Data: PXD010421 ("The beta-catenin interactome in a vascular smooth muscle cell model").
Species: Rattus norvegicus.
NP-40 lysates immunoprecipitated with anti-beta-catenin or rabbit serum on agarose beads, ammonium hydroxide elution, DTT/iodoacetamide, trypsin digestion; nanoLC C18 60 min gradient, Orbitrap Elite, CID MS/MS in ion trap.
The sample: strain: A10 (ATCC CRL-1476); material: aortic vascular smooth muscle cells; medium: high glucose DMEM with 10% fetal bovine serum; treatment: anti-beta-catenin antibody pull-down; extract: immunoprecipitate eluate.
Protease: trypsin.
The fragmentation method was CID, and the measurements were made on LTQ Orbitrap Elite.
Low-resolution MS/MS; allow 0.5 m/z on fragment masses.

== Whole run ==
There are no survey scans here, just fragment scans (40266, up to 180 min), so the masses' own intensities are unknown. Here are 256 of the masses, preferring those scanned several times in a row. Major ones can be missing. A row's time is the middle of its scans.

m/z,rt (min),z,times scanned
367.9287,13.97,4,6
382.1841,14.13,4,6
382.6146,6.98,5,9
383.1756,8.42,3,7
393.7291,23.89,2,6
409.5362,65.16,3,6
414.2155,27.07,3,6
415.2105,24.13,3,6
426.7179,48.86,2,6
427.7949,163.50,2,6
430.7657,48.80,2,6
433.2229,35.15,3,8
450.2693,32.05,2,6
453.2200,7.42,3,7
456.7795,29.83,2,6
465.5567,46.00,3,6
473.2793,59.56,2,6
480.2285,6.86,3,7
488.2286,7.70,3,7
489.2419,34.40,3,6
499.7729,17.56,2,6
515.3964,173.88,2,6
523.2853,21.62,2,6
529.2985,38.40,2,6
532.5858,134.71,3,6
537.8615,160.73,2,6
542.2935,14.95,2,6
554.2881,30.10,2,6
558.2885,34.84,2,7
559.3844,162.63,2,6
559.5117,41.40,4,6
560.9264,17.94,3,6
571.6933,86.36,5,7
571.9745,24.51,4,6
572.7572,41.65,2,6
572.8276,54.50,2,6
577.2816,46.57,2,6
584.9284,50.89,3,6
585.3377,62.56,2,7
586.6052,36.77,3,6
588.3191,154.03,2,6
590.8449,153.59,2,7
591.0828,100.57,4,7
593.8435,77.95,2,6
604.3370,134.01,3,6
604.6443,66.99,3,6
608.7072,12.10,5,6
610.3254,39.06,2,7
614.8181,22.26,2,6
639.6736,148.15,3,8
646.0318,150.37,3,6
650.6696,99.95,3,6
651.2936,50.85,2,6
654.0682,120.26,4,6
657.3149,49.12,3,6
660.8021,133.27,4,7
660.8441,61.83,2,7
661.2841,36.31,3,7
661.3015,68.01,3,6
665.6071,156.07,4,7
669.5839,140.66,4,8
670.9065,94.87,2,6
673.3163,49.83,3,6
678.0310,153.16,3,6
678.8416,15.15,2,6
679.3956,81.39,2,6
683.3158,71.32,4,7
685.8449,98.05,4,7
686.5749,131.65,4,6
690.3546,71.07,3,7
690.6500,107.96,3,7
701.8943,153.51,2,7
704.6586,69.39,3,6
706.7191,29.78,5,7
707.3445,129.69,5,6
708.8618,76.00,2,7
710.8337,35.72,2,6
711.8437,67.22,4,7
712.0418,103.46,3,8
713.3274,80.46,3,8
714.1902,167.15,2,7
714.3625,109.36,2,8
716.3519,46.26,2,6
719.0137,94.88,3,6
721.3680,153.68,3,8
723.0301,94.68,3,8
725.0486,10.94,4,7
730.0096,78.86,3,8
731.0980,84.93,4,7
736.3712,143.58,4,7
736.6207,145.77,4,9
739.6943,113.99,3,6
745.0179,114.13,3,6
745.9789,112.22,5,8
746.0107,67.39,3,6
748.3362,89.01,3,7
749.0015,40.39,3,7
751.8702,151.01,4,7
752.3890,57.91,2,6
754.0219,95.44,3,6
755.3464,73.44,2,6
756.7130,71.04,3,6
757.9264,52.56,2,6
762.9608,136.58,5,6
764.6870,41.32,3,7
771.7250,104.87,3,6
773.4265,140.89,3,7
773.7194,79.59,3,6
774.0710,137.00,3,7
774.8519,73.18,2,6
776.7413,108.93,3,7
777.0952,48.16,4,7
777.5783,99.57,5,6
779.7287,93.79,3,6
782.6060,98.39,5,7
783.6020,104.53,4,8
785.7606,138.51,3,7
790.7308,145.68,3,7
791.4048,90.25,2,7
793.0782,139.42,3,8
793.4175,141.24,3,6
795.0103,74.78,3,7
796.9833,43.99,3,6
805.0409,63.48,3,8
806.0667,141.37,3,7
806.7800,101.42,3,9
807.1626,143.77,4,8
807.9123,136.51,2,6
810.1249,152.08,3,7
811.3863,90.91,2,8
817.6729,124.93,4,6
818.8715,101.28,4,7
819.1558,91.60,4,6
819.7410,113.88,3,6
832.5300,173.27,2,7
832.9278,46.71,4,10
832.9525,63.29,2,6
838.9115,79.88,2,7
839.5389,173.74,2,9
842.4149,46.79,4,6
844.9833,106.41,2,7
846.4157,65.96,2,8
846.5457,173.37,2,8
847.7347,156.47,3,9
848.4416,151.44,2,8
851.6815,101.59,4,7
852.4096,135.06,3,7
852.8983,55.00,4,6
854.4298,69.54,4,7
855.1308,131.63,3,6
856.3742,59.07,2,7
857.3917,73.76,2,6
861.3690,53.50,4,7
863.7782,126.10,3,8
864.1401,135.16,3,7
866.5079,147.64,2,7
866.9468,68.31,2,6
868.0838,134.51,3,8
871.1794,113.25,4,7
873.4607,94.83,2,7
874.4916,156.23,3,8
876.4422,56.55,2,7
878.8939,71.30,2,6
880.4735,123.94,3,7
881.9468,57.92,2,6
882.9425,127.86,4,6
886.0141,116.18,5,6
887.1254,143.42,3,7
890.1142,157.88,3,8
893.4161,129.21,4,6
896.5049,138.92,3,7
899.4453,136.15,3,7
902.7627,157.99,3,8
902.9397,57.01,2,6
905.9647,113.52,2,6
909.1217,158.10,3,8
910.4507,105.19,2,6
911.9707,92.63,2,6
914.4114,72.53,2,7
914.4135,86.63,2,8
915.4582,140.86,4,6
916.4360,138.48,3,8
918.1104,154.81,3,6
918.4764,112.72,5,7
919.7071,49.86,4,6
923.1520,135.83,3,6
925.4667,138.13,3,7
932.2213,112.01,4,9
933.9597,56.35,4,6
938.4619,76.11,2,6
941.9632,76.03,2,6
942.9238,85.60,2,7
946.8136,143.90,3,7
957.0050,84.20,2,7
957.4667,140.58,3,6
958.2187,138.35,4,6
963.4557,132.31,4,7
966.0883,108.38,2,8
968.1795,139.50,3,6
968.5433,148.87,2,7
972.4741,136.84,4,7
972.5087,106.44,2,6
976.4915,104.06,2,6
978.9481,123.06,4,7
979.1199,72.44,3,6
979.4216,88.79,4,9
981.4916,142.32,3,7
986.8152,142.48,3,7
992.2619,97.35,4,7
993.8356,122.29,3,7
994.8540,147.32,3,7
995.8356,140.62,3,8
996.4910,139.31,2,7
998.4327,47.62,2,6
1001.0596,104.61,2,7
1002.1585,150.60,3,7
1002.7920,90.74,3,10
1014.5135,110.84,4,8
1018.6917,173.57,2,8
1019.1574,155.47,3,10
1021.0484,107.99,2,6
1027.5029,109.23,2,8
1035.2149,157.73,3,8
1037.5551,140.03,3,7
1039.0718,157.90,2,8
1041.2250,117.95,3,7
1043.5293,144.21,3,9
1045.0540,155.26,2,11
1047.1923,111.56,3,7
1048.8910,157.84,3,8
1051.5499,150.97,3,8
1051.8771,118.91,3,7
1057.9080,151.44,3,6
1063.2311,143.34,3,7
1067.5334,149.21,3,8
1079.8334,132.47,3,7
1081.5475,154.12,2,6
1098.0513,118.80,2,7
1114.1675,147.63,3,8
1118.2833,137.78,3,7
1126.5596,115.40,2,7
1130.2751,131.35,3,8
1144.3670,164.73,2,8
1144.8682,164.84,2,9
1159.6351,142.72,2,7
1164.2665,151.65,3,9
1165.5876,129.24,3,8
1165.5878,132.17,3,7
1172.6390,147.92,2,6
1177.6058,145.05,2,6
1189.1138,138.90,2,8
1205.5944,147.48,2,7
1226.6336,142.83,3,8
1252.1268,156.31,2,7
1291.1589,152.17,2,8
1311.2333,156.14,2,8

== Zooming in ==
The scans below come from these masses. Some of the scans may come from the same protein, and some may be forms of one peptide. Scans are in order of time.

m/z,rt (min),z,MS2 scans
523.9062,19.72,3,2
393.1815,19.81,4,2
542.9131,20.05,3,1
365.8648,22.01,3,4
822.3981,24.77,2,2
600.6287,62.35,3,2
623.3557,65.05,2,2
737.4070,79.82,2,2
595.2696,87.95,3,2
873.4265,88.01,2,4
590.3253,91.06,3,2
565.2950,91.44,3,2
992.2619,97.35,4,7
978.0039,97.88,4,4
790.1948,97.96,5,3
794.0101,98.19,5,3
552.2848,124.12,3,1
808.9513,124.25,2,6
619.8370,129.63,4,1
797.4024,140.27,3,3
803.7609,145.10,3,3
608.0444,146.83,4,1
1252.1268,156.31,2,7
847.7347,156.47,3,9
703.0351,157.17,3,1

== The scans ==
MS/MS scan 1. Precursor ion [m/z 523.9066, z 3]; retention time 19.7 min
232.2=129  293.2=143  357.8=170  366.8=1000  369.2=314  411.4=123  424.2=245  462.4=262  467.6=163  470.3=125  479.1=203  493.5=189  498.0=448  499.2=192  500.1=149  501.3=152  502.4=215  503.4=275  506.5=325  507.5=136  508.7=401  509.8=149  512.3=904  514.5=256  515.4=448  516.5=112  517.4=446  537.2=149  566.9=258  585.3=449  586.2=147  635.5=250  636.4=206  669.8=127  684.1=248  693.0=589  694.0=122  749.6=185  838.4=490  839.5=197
Ions assigned: 232.2: y2 +GR, 369.2: y3 +H, 498.0: y4 +E, 585.3: y5 +S, 293.2: y5^2, 366.8: y6^2 +F, 467.6: y8^2 +SD, 517.4: y9^2 +V, 566.9: y10^2 +V, 635.5: y11^2 +H, 693.0: y12^2 +D, 462.4: y12^3, 537.2: b5, 838.4: b8 +VSD, 493.5: b9^2 +F, 669.8: b12^2 +SEH, 424.2: y7^2 or y11^3, 499.2: y4 M+1, 586.2: y5 M+1, 839.5: b8 M+1
Proposed sequence: GQDHVVSDFSEHGR
Probability correct: 99%
Runners-up: n/a
Protein: Delta-1-pyrroline-5-carboxylate synthase (Aldh18a1, A0A8I6AAN3)

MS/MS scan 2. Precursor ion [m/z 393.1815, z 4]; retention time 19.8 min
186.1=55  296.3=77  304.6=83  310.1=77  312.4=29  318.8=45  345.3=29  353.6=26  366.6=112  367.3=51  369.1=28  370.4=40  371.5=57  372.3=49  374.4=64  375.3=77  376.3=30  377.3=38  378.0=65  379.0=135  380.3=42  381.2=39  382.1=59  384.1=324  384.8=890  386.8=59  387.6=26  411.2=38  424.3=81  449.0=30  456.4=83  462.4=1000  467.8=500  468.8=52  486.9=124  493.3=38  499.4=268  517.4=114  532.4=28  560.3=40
Same neutral mass as scan 1, at another charge and at about the same time. Recurring here: that scan's y3, y6^2, y8^2, y9^2 and y12^3.
Ions assigned: 369.1: y3 +HGR, 366.6: y6^2 +FSE, 424.3: y7^2 +D, 467.8: y8^2 +S, 517.4: y9^2 +V, 462.4: y12^3 +DHV, 186.1: b2 +GQ
Proposed sequence: GQDHVVSDFSEHGR
Probability correct: 99%
Runners-up: n/a
Protein: Delta-1-pyrroline-5-carboxylate synthase (Aldh18a1, A0A8I6AAN3)

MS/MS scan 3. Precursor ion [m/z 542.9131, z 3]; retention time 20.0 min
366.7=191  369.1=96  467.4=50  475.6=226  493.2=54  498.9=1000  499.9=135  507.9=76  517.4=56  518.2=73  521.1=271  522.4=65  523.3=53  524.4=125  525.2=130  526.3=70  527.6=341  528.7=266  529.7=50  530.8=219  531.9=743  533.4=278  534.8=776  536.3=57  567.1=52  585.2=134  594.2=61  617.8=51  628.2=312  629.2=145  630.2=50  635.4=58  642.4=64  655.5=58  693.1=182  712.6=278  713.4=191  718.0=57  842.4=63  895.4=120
Ions assigned: 369.1: y3 +HGR, 585.2: y5 +SE, 366.7: y6^2 +F, 517.4: y9^2 +VSD, 635.4: y11^2 +HV, 594.2: b5, 895.4: b8 +VSD, 693.1: y12^2 or b6
Proposed sequence: (+57.02)-GQDHVVSDFSEHGR
Probability correct: 30%
Runners-up: other (70%)
Protein: Delta-1-pyrroline-5-carboxylate synthase (Aldh18a1, A0A8I6AAN3), if the peptide is right

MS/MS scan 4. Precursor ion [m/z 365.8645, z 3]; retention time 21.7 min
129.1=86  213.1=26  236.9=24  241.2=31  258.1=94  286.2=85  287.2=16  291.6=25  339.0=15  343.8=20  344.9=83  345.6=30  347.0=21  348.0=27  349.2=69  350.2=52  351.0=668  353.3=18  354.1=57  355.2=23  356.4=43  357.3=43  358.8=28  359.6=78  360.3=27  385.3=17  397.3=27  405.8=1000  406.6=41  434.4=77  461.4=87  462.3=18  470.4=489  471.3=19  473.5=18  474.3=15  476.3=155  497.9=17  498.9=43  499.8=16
Ions assigned: 258.1: y4^2, 461.4: b8^2
Proposed sequence: EEPPQNLLR
Probability correct: 45%
Runners-up: SGDVIYTGRK (10%); other (45%)
The fragments do not clearly separate these candidates.
Protein: Protein-L-isoaspartate O-methyltransferase domain-containing protein 1 (Pcmtd1, A0A8I5YBY9), if the peptide is right

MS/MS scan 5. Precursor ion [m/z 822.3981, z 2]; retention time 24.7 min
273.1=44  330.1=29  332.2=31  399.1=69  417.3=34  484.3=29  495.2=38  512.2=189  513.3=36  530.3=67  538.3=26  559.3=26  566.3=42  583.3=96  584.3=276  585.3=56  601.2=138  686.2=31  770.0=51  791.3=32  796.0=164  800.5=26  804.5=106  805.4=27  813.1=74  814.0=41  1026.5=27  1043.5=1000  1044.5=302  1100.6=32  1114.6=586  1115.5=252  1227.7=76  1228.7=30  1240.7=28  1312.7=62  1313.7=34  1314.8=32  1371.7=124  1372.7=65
Ions assigned: 332.2: y3 +ANK, 559.3: y5 +QV, 1043.5: y9, 1114.6: y10 +A, 1227.7: y11 +I, 1371.7: y13 +GS, 273.1: b2 +(+57.02)-SQ, 330.1: b3 +G, 417.3: b4 +S, 530.3: b5 +I, 601.2: b6 +A, 1312.7: b12, 800.5: y7-17, 1026.5: y9-17, 399.1: b4-18, 512.2: b5-18, 583.3: b6-18, 584.3: b6-17, 585.3: b6-17 M+1, 1044.5: y9 M+1, 1115.5: y10 M+1, 1228.7: y11 M+1, 1313.7: b12 M+1, 1372.7: y13 M+1
Proposed sequence: (+57.02)-SQGSIAPEEEQVANK
Probability correct: 50%
Runners-up: other (50%)
Protein: SWI/SNF-related matrix-associated actin-dependent regulator of chromatin subfamily E member 1 (Smarce1, Q56A18), if the peptide is right

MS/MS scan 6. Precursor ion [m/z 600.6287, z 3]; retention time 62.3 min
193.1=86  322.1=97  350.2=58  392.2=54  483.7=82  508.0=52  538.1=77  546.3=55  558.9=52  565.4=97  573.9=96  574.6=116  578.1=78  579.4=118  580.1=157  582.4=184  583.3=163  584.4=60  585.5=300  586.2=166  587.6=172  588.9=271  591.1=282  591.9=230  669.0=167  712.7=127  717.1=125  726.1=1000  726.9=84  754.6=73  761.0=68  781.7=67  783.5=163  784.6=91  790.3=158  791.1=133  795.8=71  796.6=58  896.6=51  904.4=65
Ions assigned: 783.5: y7, 896.6: y8 +L, 587.6: y10^2 +NY, 669.0: y11^2 +Y, 726.1: y12^2 +N, 790.3: y13^2 +E, 350.2: b2 +(+57.02)-YE, 904.4: b6, 717.1: y12-18^2, 193.1: a1, 322.1: a2, 784.6: y7 M+1
Proposed sequence: (+57.02)-YENYNYLGTSHLLR
Probability correct: 85%
Runners-up: other (15%)
Protein: Cytochrome b-c1 complex subunit 2, mitochondrial (Uqcrc2, P32551)

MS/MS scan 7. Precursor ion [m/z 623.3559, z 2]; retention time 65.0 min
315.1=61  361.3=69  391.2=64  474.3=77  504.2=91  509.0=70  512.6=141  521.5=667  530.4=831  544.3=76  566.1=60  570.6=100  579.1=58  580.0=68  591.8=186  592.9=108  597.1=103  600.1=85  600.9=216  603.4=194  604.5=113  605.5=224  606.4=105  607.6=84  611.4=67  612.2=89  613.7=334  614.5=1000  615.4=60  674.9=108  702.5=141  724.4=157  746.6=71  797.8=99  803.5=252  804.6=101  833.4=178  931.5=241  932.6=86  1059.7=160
Ions assigned: 361.3: y3 +LTK, 474.3: y4 +L, 603.4: y5 +E, 702.5: y6 +V, 803.5: y7 +T, 931.5: y8 +Q, 1059.7: y9 +Q, 530.4: y9^2, 580.0: y10^2 +V, 315.1: b3 +SVQ, 544.3: b5 +QT, 521.5: y9-18^2, 614.5: precursor-18^2, 804.6: y7 M+1, 932.6: y8 M+1
Proposed sequence: SVQQTVELLTK
Probability correct: 99%
Runners-up: n/a
Protein: Mediator of RNA polymerase II transcription subunit 20 (Med20, Q5XIE9)

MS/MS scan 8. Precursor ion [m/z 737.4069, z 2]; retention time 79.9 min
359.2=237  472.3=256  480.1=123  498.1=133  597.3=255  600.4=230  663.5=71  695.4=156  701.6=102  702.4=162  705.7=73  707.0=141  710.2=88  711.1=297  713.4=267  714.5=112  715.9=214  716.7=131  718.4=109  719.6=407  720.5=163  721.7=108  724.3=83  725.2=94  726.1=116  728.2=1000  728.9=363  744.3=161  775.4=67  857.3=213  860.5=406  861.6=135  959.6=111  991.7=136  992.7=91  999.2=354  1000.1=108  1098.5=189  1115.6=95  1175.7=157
Ions assigned: 359.2: y3 +PSR, 472.3: y4 +L, 600.4: y5 +Q, 713.4: y6 +I, 860.5: y7 +F, 959.6: y8 +V, 1175.7: y10 +SE, 1115.6: b9, 597.3: b5-17, 744.3: b6-17, 1098.5: b9-17, 728.2: precursor-18^2, 714.5: y6 M+1, 861.6: y7 M+1
Proposed sequence: (+57.02)-QLSEVFIQLPSR
Probability correct: 50%
Runners-up: other (50%)
Protein: SWI/SNF-related matrix-associated actin-dependent regulator of chromatin subfamily A member 4 (Smarca4, Q8K1P7), if the peptide is right

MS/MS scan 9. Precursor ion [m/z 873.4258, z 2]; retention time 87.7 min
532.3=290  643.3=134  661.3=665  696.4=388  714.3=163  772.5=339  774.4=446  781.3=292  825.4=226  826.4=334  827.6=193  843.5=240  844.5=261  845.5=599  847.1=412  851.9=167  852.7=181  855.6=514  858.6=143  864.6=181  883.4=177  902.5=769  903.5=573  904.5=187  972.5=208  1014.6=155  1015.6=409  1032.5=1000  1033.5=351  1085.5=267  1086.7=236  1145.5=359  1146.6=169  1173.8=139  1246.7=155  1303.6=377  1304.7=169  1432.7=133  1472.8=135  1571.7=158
Ions assigned: 532.3: y4, 661.3: y5 +E, 774.4: y6 +I, 903.5: y7 +E, 1032.5: y8 +E, 1145.5: y9 +L, 1246.7: y10 +T, 1303.6: y11 +G, 1432.7: y12 +E, 781.3: y13^2 +E, 714.3: b7, 843.5: b8 +E, 972.5: b9 +E, 1085.5: b10 +I, 1472.8: b13 +EEE, 1571.7: b14 +V, 1014.6: y8-18, 696.4: b7-18, 825.4: b8-18, 643.3: y5-18 or y11-18^2, 864.6: precursor-18^2, 904.5: y7 M+1, 1033.5: y8 M+1, 1146.6: y9 M+1, 1304.7: y11 M+1
Proposed sequence: AIEEGTLEEIEEEVR
Probability correct: 99%
Runners-up: n/a
Protein: SWI/SNF-related matrix-associated actin-dependent regulator of chromatin subfamily A member 4 (Smarca4, Q8K1P7)

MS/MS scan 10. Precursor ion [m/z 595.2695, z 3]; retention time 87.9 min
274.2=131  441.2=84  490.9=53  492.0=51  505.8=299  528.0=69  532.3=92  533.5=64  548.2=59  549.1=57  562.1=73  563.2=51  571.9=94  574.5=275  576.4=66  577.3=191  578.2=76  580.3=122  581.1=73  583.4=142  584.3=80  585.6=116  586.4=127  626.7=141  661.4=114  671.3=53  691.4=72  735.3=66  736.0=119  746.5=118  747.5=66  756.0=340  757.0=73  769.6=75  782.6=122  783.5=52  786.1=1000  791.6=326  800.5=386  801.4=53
Ions assigned: 274.2: y2 +VR, 532.3: y4 +EE, 661.4: y5 +E, 671.3: y11^2, 736.0: y12^2 +E, 800.5: y13^2 +E, 441.2: b8^2, 505.8: b9^2 +E, 626.7: b11^2 +IE, 691.4: b12^2 +E, 756.0: b13^2 +E, 791.6: y13-18^2, 583.4: y9-18^2 or b6-18
Proposed sequence: AIEEGTLEEIEEEVR with a calcium ion in place of two protons (+37.947 Da) (unlocalised)
Probability correct: 40%
Runners-up: other (60%)
Protein: SWI/SNF-related matrix-associated actin-dependent regulator of chromatin subfamily A member 4 (Smarca4, Q8K1P7), if the peptide is right

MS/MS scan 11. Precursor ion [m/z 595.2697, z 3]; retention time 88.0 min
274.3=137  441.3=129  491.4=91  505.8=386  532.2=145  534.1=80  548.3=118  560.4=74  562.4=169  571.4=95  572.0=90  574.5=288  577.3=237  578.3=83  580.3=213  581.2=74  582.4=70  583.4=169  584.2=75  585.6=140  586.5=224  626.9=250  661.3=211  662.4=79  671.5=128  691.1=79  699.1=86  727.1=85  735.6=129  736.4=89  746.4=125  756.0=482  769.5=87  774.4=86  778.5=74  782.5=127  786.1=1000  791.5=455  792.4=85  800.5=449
Against scan 9, the neutral mass is about 37.95 Da heavier. Recurring here: that scan's y4, y5 and y6. Shifted by that mass, divided by the ion's charge: that scan's y13^2 to 800.5.
Ions assigned: 274.3: y2 +VR, 532.2: y4 +EE, 661.3: y5 +E, 774.4: y6 +I, 671.5: y11^2, 800.5: y13^2 +EE, 441.3: b8^2, 505.8: b9^2 +E, 562.4: b10^2 +I, 626.9: b11^2 +E, 691.1: b12^2 +E, 756.0: b13^2 +E, 791.5: y13-18^2, 583.4: y9-18^2 or b6-18, 662.4: y5 M+1
Proposed sequence: AIEEGTLEEIEEEVR + a calcium ion in place of two protons (+37.947 Da) (site open)
Probability correct: 90%
Runners-up: n/a
Protein: SWI/SNF-related matrix-associated actin-dependent regulator of chromatin subfamily A member 4 (Smarca4, Q8K1P7)

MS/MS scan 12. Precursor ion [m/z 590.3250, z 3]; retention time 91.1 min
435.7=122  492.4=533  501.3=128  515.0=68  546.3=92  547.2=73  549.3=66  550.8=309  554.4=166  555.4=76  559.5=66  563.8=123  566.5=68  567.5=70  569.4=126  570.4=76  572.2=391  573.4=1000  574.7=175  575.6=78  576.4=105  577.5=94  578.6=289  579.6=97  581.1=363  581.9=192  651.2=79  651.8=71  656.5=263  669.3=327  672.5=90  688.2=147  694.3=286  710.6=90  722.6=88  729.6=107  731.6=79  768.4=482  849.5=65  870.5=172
Ions assigned: 554.4: y4, 669.3: y5 +D, 768.4: y6 +V, 731.6: y13^2, 501.3: b9^2, 550.8: b10^2 +V, 651.8: b12^2 +DS, 870.5: b8-18, 435.7: b8-18^2, 492.4: b9-18^2, 555.4: y4 M+1
Proposed sequence: (+57.02)-LHPVILASIVDSYER
Probability correct: 30%
Runners-up: LH(+57.02)PVILASIVDSYER (10%); other (60%)
The fragments leave the site open.
Protein: Eukaryotic translation initiation factor 3 subunit F (Eif3f, D4AC36), if the peptide is right

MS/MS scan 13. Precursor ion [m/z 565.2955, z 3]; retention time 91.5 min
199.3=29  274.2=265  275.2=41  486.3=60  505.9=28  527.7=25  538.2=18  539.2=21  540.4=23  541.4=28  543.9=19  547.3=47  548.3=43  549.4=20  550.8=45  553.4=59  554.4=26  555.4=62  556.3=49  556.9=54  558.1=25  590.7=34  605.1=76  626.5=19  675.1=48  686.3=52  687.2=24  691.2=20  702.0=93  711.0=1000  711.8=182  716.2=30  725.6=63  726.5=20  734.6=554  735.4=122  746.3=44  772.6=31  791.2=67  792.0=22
Ions assigned: 274.2: y2 +VR, 486.3: y4 +PD, 734.6: y13^2, 791.2: y14^2 +I, 505.9: b9^2, 555.4: b10^2 +V, 711.0: b13^2 +VPD, 702.0: b13-18^2, 199.3: a2
Proposed sequence: LISEILSESVVPDVR, carrying a calcium ion in place of two protons (+37.947 Da) at an undetermined site
Probability correct: 90%
Runners-up: n/a
Protein: SWI/SNF-related matrix-associated actin-dependent regulator of chromatin subfamily E member 1 (Smarce1, Q56A18)

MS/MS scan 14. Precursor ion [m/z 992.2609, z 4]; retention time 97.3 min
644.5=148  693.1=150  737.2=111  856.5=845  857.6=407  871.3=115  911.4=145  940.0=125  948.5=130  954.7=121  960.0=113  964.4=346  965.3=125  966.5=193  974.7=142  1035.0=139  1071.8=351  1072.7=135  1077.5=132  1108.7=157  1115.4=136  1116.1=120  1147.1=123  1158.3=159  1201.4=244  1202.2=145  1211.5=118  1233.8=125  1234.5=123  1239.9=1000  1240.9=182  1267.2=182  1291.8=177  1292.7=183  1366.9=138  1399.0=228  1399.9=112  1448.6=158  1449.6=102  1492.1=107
Ions assigned: 644.5: y6, 856.5: y8 +PD, 1071.8: y10 +SK, 693.1: y13^2 +VDV, 871.3: y16^2 +QID, 1292.7: b10, 1234.5: b20^2, 1291.8: b21^2 +D, 1399.0: b23^2 +VD, 1448.6: b24^2 +V, 1492.1: b25^2 +S, 1366.9: y13-18, 857.6: y8 M+1, 1072.7: y10 M+1
Proposed sequence: (+57.02)-LHDEEIQELQAQIQEQHVQIDVDVSKPDLTAALR
Probability correct: 10%
Runners-up: LHDEEIQELQAQIQEQH(+57.02)VQIDVDVSKPDLTAALR (5%); LH(+57.02)DEEIQELQAQIQEQHVQIDVDVSKPDLTAALR (5%); LHDEEIQE(+57.02)LQAQIQEQHVQIDVDVSKPDLTAALR (5%); other (75%)
The fragments leave the site open.
Protein: Vimentin (Vim, P31000), if the peptide is right

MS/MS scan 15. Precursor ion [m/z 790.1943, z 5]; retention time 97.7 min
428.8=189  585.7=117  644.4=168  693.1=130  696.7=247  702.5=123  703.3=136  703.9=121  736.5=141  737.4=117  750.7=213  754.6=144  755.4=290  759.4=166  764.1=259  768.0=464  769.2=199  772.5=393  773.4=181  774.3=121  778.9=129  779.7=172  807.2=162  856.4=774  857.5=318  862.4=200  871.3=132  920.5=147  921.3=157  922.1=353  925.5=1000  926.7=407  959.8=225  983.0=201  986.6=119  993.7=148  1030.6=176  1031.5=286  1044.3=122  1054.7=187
Ions assigned: no assignments
Proposed sequence: unknown

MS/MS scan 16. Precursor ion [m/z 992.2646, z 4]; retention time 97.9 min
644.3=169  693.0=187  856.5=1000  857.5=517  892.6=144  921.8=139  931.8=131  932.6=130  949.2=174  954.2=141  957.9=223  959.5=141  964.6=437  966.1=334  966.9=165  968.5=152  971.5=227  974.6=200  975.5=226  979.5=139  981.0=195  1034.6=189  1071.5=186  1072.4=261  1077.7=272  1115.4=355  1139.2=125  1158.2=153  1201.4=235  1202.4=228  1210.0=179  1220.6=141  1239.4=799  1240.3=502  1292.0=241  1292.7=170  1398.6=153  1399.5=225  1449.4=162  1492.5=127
Ions assigned: no assignments
Proposed sequence: not identified

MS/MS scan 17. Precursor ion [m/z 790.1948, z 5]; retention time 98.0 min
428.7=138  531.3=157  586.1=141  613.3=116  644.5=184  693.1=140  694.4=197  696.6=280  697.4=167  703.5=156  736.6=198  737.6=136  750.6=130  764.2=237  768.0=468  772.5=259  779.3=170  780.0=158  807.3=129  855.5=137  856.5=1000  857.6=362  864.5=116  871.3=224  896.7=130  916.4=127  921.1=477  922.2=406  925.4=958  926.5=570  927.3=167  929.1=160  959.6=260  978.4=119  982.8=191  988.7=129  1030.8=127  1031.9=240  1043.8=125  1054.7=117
Ions assigned: 531.3: y5, 644.5: y6 +L, 856.5: y8 +PD, 428.7: y8^2, 586.1: y11^2 +VSK, 693.1: y13^2 +VD, 750.6: y14^2 +D, 807.3: y15^2 +I, 779.3: b19^3, 959.6: b24^3, 1054.7: b17^2 or y10-17, 857.6: y8 M+1
Proposed sequence: LHDEEIQELQAQIQEQHVQIDVDVSKPDLTAALR plus a calcium ion in place of two protons (+37.947 Da), site not determined
Probability correct: 40%
Runners-up: other (60%)
Protein: Vimentin (Vim, P31000), if the peptide is right

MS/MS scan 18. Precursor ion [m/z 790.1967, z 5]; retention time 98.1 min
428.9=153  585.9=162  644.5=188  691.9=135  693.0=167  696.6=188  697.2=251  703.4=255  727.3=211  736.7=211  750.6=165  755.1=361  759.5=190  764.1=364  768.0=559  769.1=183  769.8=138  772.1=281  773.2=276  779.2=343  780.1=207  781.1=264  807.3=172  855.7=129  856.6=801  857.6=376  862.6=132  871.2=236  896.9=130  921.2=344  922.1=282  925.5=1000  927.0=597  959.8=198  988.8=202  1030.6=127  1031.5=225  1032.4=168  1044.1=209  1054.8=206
Ions assigned: 644.5: y6, 759.5: y7 +D, 856.6: y8 +P, 428.9: y8^2, 585.9: y11^2 +VSK, 693.0: y13^2 +VD, 750.6: y14^2 +D, 871.2: y16^2 +QI, 1054.8: b17^2, 779.2: b19^3 +VQ, 1031.5: b26^3, 736.7: b18^3 or b12^2, 988.8: b25^3 or y18^2, 857.6: y8 M+1
Proposed sequence: LHDEEIQELQAQIQEQHVQIDVDVSKPDLTAALR, carrying a potassium ion in place of a proton (+37.956 Da) at an undetermined site
Probability correct: 40%
Runners-up: other (60%)
Protein: Vimentin (Vim, P31000), if the peptide is right

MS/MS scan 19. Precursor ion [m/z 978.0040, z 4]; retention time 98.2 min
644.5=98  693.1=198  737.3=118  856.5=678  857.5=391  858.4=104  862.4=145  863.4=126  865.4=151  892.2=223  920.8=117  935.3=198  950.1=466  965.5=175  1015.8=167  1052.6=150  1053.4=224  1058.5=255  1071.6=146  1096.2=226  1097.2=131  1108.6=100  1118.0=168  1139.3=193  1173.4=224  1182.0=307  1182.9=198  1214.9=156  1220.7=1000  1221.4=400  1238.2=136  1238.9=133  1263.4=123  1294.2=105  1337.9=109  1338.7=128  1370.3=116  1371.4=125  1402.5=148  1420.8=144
Ions assigned: 644.5: y6, 856.5: y8 +PD, 1071.6: y10 +SK, 693.1: y13^2 +VDV, 920.8: y17^2, 1053.4: y19^2 +QH, 1118.0: y20^2 +E, 1238.2: y22^2 +IQ, 1337.9: y24^2 +AQ, 1015.8: y27^3 +ELQ, 1058.5: y28^3 +Q, 1096.2: y29^3 +I, 1220.7: y32^3 +DEE, 737.3: b6, 865.4: b7 +Q, 1263.4: b21^2, 1370.3: b23^2 +VD, 1182.0: y21^2 or y31^3, 857.5: y8 M+1
Proposed sequence: LHDEEIQELQAQIQEQHVQIDVDVSKPDLTAALR
Probability correct: 99%
Runners-up: n/a
Protein: Vimentin (Vim, P31000)

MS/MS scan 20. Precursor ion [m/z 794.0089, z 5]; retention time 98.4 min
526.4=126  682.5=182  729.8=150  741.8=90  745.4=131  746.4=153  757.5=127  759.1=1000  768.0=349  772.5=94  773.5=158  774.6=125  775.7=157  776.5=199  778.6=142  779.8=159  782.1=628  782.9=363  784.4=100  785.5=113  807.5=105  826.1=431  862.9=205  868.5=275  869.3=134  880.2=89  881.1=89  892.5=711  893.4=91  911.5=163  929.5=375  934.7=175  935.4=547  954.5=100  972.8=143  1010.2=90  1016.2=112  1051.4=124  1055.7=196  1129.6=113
Ions assigned: no assignments
Proposed sequence: not identified

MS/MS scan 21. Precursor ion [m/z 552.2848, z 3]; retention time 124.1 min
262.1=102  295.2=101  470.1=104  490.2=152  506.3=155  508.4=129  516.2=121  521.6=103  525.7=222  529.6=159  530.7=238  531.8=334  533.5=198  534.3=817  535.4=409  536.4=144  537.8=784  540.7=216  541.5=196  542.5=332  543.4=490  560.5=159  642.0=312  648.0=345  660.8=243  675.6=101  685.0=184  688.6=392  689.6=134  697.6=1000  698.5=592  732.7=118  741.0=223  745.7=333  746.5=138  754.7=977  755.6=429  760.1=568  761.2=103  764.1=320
Ions assigned: 648.0: y10^2, 697.6: y11^2 +V, 262.1: b2 +FN, 560.5: b9^2, 642.0: b10^2 +Y, 688.6: b6 or y11-18^2, 754.7: y12^2 or b12^2
Proposed sequence: FNVLLTTYEYIIK with a calcium ion in place of two protons (+37.947 Da) (unlocalised)
Probability correct: 90%
Runners-up: n/a
Protein: SWI/SNF-related matrix-associated actin-dependent regulator of chromatin subfamily A member 4 (Smarca4, Q8K1P7)

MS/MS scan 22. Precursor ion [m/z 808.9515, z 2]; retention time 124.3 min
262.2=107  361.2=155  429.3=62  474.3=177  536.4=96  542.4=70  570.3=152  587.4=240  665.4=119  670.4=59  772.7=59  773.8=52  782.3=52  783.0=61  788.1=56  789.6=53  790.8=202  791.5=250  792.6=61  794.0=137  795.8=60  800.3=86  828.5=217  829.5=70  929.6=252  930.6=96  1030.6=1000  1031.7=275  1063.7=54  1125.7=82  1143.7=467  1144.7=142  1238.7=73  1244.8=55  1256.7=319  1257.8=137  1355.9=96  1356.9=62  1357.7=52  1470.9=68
Ions assigned: 536.4: y4, 665.4: y5 +E, 828.5: y6 +Y, 929.6: y7 +T, 1030.6: y8 +T, 1143.7: y9 +L, 1256.7: y10 +L, 1355.9: y11 +V, 262.2: b2 +FN, 361.2: b3 +V, 474.3: b4 +L, 587.4: b5 +L, 789.6: b7 +TT, 1244.8: b10 +YEY, 1357.7: b11 +I, 1470.9: b12 +I, 1125.7: y9-18, 1238.7: y10-18, 570.3: b5-17, 670.4: b6-18, 1063.7: b9-18, 800.3: precursor-18^2, 829.5: y6 M+1, 930.6: y7 M+1, 1031.7: y8 M+1, 1144.7: y9 M+1, 1257.8: y10 M+1, 1356.9: y11 M+1
Proposed sequence: FNVLLTTYEYIIK
Probability correct: 99%
Runners-up: n/a
Protein: SWI/SNF-related matrix-associated actin-dependent regulator of chromatin subfamily A member 4 (Smarca4, Q8K1P7)

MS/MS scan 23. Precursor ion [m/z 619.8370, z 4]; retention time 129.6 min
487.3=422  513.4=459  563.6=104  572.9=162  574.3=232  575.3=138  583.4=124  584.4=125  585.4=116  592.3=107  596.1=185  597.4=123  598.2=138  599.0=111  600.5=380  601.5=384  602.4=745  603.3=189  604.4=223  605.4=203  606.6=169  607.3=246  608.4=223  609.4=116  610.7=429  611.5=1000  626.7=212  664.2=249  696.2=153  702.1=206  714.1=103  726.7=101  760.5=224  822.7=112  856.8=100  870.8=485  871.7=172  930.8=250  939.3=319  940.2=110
Ions assigned: no assignments
Proposed sequence: unassigned

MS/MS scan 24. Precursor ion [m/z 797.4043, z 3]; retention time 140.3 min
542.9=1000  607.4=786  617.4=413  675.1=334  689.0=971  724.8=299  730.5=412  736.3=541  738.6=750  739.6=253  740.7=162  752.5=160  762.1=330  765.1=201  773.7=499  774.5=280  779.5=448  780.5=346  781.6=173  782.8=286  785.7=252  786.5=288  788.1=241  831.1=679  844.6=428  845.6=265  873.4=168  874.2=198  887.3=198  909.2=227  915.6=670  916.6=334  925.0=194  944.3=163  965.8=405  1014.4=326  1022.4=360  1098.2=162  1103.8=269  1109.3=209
Ions assigned: 617.4: y5, 730.5: y6 +L, 844.6: y7 +N, 915.6: y8 +A, 909.2: y15^2, 965.8: y16^2 +L, 1022.4: y17^2 +L, 1103.8: y18^2 +Y, 607.4: b10^2, 689.0: b11^2 +Y, 738.6: b12^2 +V, 773.7: b13^2 +A, 831.1: b14^2 +N, 765.1: b13-18^2, 845.6: y7 M+1, 916.6: y8 M+1
Proposed sequence: LAYLLQQTDEYVANLTELVR with a potassium ion in place of a proton (+37.956 Da); the site is not settled
Probability correct: 90%
Runners-up: n/a
Protein: SWI/SNF-related matrix-associated actin-dependent regulator of chromatin subfamily A member 4 (Smarca4, Q8K1P7)

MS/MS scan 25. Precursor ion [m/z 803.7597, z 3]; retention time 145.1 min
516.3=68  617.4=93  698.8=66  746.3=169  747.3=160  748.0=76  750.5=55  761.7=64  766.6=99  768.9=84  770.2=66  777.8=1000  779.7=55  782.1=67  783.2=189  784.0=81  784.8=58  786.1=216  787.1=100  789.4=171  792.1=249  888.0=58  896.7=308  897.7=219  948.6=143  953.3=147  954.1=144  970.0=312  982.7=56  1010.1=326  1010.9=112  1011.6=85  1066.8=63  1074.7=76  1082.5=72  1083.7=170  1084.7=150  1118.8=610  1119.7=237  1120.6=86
Ions assigned: 516.3: y4, 617.4: y5 +T, 748.0: b12^2, 896.7: b15^2 +ANL, 888.0: b15-18^2
Proposed sequence: (+57.02)-LAYLLQQTDEYVANLTELVR
Probability correct: 25%
Runners-up: YLINLC(+57.02)GMDFPIKTNLEIVR (5%); other (70%)
The fragments do not clearly separate these candidates.
Protein: SWI/SNF-related matrix-associated actin-dependent regulator of chromatin subfamily A member 4 (Smarca4, Q8K1P7), if the peptide is right

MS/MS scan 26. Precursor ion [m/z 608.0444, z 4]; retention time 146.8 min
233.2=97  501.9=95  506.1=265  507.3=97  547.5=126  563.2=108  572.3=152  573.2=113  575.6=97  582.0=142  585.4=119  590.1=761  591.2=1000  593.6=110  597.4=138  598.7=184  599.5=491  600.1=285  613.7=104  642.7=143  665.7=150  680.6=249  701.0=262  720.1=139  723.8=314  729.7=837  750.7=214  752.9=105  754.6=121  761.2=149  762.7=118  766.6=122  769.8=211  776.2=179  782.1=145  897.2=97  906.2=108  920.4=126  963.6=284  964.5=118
Ions assigned: 506.1: y4, 920.4: y18^2, 963.6: y19^2 +S, 591.2: b5, 906.2: b18^2, 563.2: a5, 665.7: y13^2 or b13^2, 701.0: y14^2 or b14^2, 750.7: b15^2 or y15^2
Proposed sequence: NEFLSPELVAAASAVADSLPFDK + a calcium ion in place of two protons (+37.947 Da) (site open)
Probability correct: 40%
Runners-up: other (60%)
Protein: Small ribosomal subunit protein mS31 (Mrps31, B0BN56), if the peptide is right

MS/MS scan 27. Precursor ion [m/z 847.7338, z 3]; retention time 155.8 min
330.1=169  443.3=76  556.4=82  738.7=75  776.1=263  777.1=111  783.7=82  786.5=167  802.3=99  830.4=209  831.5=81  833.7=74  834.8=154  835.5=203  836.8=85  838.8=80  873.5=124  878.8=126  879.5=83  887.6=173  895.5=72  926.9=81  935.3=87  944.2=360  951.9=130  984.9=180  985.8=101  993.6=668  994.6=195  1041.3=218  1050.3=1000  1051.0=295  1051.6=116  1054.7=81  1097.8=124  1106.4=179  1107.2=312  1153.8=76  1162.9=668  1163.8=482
Ions assigned: 873.5: y9, 887.6: y17^2, 944.2: y18^2 +L, 993.6: y19^2 +V, 1050.3: y20^2 +I, 1106.4: y21^2 +L, 330.1: b3 +TDL, 443.3: b4 +L, 556.4: b5 +I, 926.9: b17^2, 1097.8: y21-18^2, 1051.6: b10-18, 1153.8: b22-18^2, 786.5: y8 or y15^2, 834.8: b15^2 or y16-18^2, 878.8: b16^2 or y17-18^2, 1162.9: b22^2 or y22^2
Proposed sequence: TDLLIVLSDVEGLFDSPPGSDDAK plus a calcium ion in place of two protons (+37.947 Da), site not determined
Probability correct: 40%
Runners-up: other (60%)
Protein: Delta-1-pyrroline-5-carboxylate synthase (Aldh18a1, A0A8I6AAN3), if the peptide is right

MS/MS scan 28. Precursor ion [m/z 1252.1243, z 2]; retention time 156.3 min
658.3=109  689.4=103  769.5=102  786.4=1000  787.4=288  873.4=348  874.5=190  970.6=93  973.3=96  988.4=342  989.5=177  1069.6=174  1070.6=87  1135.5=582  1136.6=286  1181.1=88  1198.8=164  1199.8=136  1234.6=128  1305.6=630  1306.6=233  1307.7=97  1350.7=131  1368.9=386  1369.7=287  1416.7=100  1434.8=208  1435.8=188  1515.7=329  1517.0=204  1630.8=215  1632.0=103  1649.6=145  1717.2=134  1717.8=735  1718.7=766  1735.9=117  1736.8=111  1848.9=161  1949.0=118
Ions assigned: 689.4: y7, 786.4: y8 +P, 873.4: y9 +S, 988.4: y10 +D, 1135.5: y11 +F, 1305.6: y13 +GL, 1434.8: y14 +E, 1735.9: y17 +SDV, 1848.9: y18 +L, 970.6: b9, 1069.6: b10 +V, 1198.8: b11 +E, 1368.9: b13 +GL, 1515.7: b14 +F, 1630.8: b15 +D, 1717.8: b16 +S, 1416.7: y14-18, 1350.7: b13-18, 787.4: y8 M+1, 874.5: y9 M+1, 989.5: y10 M+1, 1070.6: b10 M+1, 1136.6: y11 M+1, 1199.8: b11 M+1, 1306.6: y13 M+1, 1369.7: b13 M+1, 1435.8: y14 M+1, 1718.7: b16 M+1, 1736.8: y17 M+1
Proposed sequence: TDLLIVLSDVEGLFDSPPGSDDAK
Probability correct: 90%
Runners-up: n/a
Protein: Delta-1-pyrroline-5-carboxylate synthase (Aldh18a1, A0A8I6AAN3)

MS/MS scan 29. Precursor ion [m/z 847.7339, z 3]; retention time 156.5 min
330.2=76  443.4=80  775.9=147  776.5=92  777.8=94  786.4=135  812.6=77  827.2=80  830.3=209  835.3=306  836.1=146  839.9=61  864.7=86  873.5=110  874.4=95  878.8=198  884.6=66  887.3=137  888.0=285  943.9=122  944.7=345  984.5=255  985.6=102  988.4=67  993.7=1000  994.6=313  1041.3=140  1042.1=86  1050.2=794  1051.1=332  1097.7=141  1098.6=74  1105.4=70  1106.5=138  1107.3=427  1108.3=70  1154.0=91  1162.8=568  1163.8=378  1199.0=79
Ions assigned: 786.4: y8, 873.5: y9 +S, 988.4: y10 +D, 887.3: y17^2, 943.9: y18^2 +L, 993.7: y19^2 +V, 1050.2: y20^2 +I, 1106.5: y21^2 +L, 330.2: b3 +TDL, 443.4: b4 +L, 1107.3: b10, 777.8: b14^2, 835.3: b15^2 +D, 1105.4: b21^2, 1162.8: b22^2 +D, 984.5: y19-18^2, 1097.7: y21-18^2, 1108.3: b10 M+1
Proposed sequence: TDLLIVLSDVEGLFDSPPGSDDAK and a calcium ion in place of two protons (+37.947 Da), position not fixed by the fragments
Probability correct: 40%
Runners-up: other (60%)
Protein: Delta-1-pyrroline-5-carboxylate synthase (Aldh18a1, A0A8I6AAN3), if the peptide is right

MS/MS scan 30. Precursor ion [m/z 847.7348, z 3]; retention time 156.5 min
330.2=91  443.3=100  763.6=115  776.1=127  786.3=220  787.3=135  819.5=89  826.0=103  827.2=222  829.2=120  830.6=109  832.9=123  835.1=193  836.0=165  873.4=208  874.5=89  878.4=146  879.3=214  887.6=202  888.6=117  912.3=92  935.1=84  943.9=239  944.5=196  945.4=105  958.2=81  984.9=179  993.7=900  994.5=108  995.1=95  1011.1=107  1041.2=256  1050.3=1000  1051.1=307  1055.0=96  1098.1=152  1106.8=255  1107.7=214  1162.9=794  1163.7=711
Ions assigned: 786.3: y8, 873.4: y9 +S, 887.6: y17^2, 943.9: y18^2 +L, 993.7: y19^2 +V, 1050.3: y20^2 +I, 1106.8: y21^2 +L, 330.2: b3 +TDL, 443.3: b4 +L, 935.1: y18-18^2, 826.0: b15-18^2, 995.1: b19-18^2, 835.1: b15^2 or y16-18^2, 878.4: b16^2 or y17-18^2, 1162.9: b22^2 or y22^2, 787.3: y8 M+1, 874.5: y9 M+1
Proposed sequence: TDLLIVLSDVEGLFDSPPGSDDAK, carrying a calcium ion in place of two protons (+37.947 Da) at an undetermined site
Probability correct: 40%
Runners-up: other (60%)
Protein: Delta-1-pyrroline-5-carboxylate synthase (Aldh18a1, A0A8I6AAN3), if the peptide is right

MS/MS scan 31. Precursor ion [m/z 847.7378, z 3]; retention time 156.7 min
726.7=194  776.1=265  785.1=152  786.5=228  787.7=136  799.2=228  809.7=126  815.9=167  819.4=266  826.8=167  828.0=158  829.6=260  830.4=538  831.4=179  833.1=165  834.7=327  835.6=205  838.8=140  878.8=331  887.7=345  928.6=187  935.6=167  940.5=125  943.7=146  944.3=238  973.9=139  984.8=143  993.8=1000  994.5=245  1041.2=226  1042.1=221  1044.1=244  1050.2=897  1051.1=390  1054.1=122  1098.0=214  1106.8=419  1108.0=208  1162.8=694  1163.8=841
Ions assigned: no assignments
Proposed sequence: unidentified

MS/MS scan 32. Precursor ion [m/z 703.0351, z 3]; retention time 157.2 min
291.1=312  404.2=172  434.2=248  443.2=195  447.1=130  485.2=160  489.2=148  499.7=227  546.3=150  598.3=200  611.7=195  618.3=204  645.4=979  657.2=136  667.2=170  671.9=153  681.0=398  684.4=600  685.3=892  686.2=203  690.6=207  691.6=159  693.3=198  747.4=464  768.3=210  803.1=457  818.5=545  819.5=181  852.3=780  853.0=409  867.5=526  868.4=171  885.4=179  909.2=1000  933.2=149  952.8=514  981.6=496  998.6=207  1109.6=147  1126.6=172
Ions assigned: 291.1: y3 +SGK, 404.2: y4 +L, 618.3: y6 +DV, 747.4: y7 +E, 818.5: y8 +A, 1109.6: y10 +QY, 611.7: y11^2 +L, 485.2: b4, 598.3: b5 +L, 685.3: b6 +S, 885.4: b8 +TV, 998.6: b9 +L, 499.7: b9^2, 1126.6: b10 +Q, 645.4: b11^2 +Y, 681.0: b12^2 +A, 803.1: b14^2 +ED, 852.3: b15^2 +V, 909.2: b16^2 +L, 952.8: b17^2 +S, 546.3: y10-18^2, 768.3: b7-18, 671.9: b12-18^2, 686.2: b6 M+1, 819.5: y8 M+1
Proposed sequence: (+57.02)-IQDALSTVLQYAEDVLSGK
Probability correct: 60%
Runners-up: IQD(+57.02)ALSTVLQYAEDVLSGK (10%); other (30%)
The fragments leave the site open.
Protein: Eukaryotic translation initiation factor 3 subunit F (Eif3f, D4AC36), if the peptide is right

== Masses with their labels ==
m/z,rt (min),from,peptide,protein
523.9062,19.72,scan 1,GQDHVVSDFSEHGR,Aldh18a1
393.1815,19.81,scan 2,GQDHVVSDFSEHGR,Aldh18a1
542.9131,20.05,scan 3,(+57.02)-GQDHVVSDFSEHGR (only a guess),"Aldh18a1, if the peptide is right"
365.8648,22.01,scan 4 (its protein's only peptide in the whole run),EEPPQNLLR (only a guess),"Pcmtd1, if the peptide is right (rests on one peptide)"
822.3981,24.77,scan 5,(+57.02)-SQGSIAPEEEQVANK (only a guess),"Smarce1, if the peptide is right"
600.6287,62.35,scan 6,(+57.02)-YENYNYLGTSHLLR,Uqcrc2
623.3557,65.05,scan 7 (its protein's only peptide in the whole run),SVQQTVELLTK,Med20 (rests on one peptide)
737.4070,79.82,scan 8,(+57.02)-QLSEVFIQLPSR (uncertain),"Smarca4, if the peptide is right"
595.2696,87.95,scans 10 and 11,"AIEEGTLEEIEEEVR plus a calcium ion in place of two protons (+37.947 Da), site not determined",Smarca4
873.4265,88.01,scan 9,AIEEGTLEEIEEEVR,Smarca4
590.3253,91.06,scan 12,(+57.02)-LHPVILASIVDSYER (only a guess),"Eif3f, if the peptide is right"
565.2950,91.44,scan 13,"LISEILSESVVPDVR, carrying a calcium ion in place of two protons (+37.947 Da) at an undetermined site",Smarce1
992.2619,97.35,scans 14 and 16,(+57.02)-LHDEEIQELQAQIQEQHVQIDVDVSKPDLTAALR (only a guess),"Vim, if the peptide is right"
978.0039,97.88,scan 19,LHDEEIQELQAQIQEQHVQIDVDVSKPDLTAALR,Vim
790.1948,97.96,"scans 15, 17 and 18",LHDEEIQELQAQIQEQHVQIDVDVSKPDLTAALR with a potassium ion in place of a proton (+37.956 Da) (unlocalised) (only a guess),"Vim, if the peptide is right"
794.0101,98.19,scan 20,unknown,-
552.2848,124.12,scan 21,FNVLLTTYEYIIK with a calcium ion in place of two protons (+37.947 Da); the site is not settled,Smarca4
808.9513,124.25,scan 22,FNVLLTTYEYIIK,Smarca4
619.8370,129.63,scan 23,unknown,-
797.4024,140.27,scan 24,LAYLLQQTDEYVANLTELVR + a potassium ion in place of a proton (+37.956 Da) (site open),Smarca4
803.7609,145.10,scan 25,(+57.02)-LAYLLQQTDEYVANLTELVR (only a guess),"Smarca4, if the peptide is right"
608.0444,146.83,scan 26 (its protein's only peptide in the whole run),NEFLSPELVAAASAVADSLPFDK + a calcium ion in place of two protons (+37.947 Da) (site open) (only a guess),"Mrps31, if the peptide is right (rests on one peptide)"
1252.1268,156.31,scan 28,TDLLIVLSDVEGLFDSPPGSDDAK,Aldh18a1
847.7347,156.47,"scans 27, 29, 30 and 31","TDLLIVLSDVEGLFDSPPGSDDAK plus a calcium ion in place of two protons (+37.947 Da), site not determined (only a guess)","Aldh18a1, if the peptide is right"
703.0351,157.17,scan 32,(+57.02)-IQDALSTVLQYAEDVLSGK (uncertain),"Eif3f, if the peptide is right"

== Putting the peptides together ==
- Scans 1, 2 and 28: 2 peptides of Delta-1-pyrroline-5-carboxylate synthase (Aldh18a1, A0A8I6AAN3). These scans cover residues 259-282 and 766-779 of its 795 residues. Scans 3, 27, 29 and 30 may belong here too.
- Scans 9, 11, 21, 22 and 24: 3 peptides of SWI/SNF-related matrix-associated actin-dependent regulator of chromatin subfamily A member 4 (Smarca4, Q8K1P7). These scans cover residues 550-569, 853-865 and 1358-1372 of its 1613 residues. Scans 8, 10 and 25 may belong here too.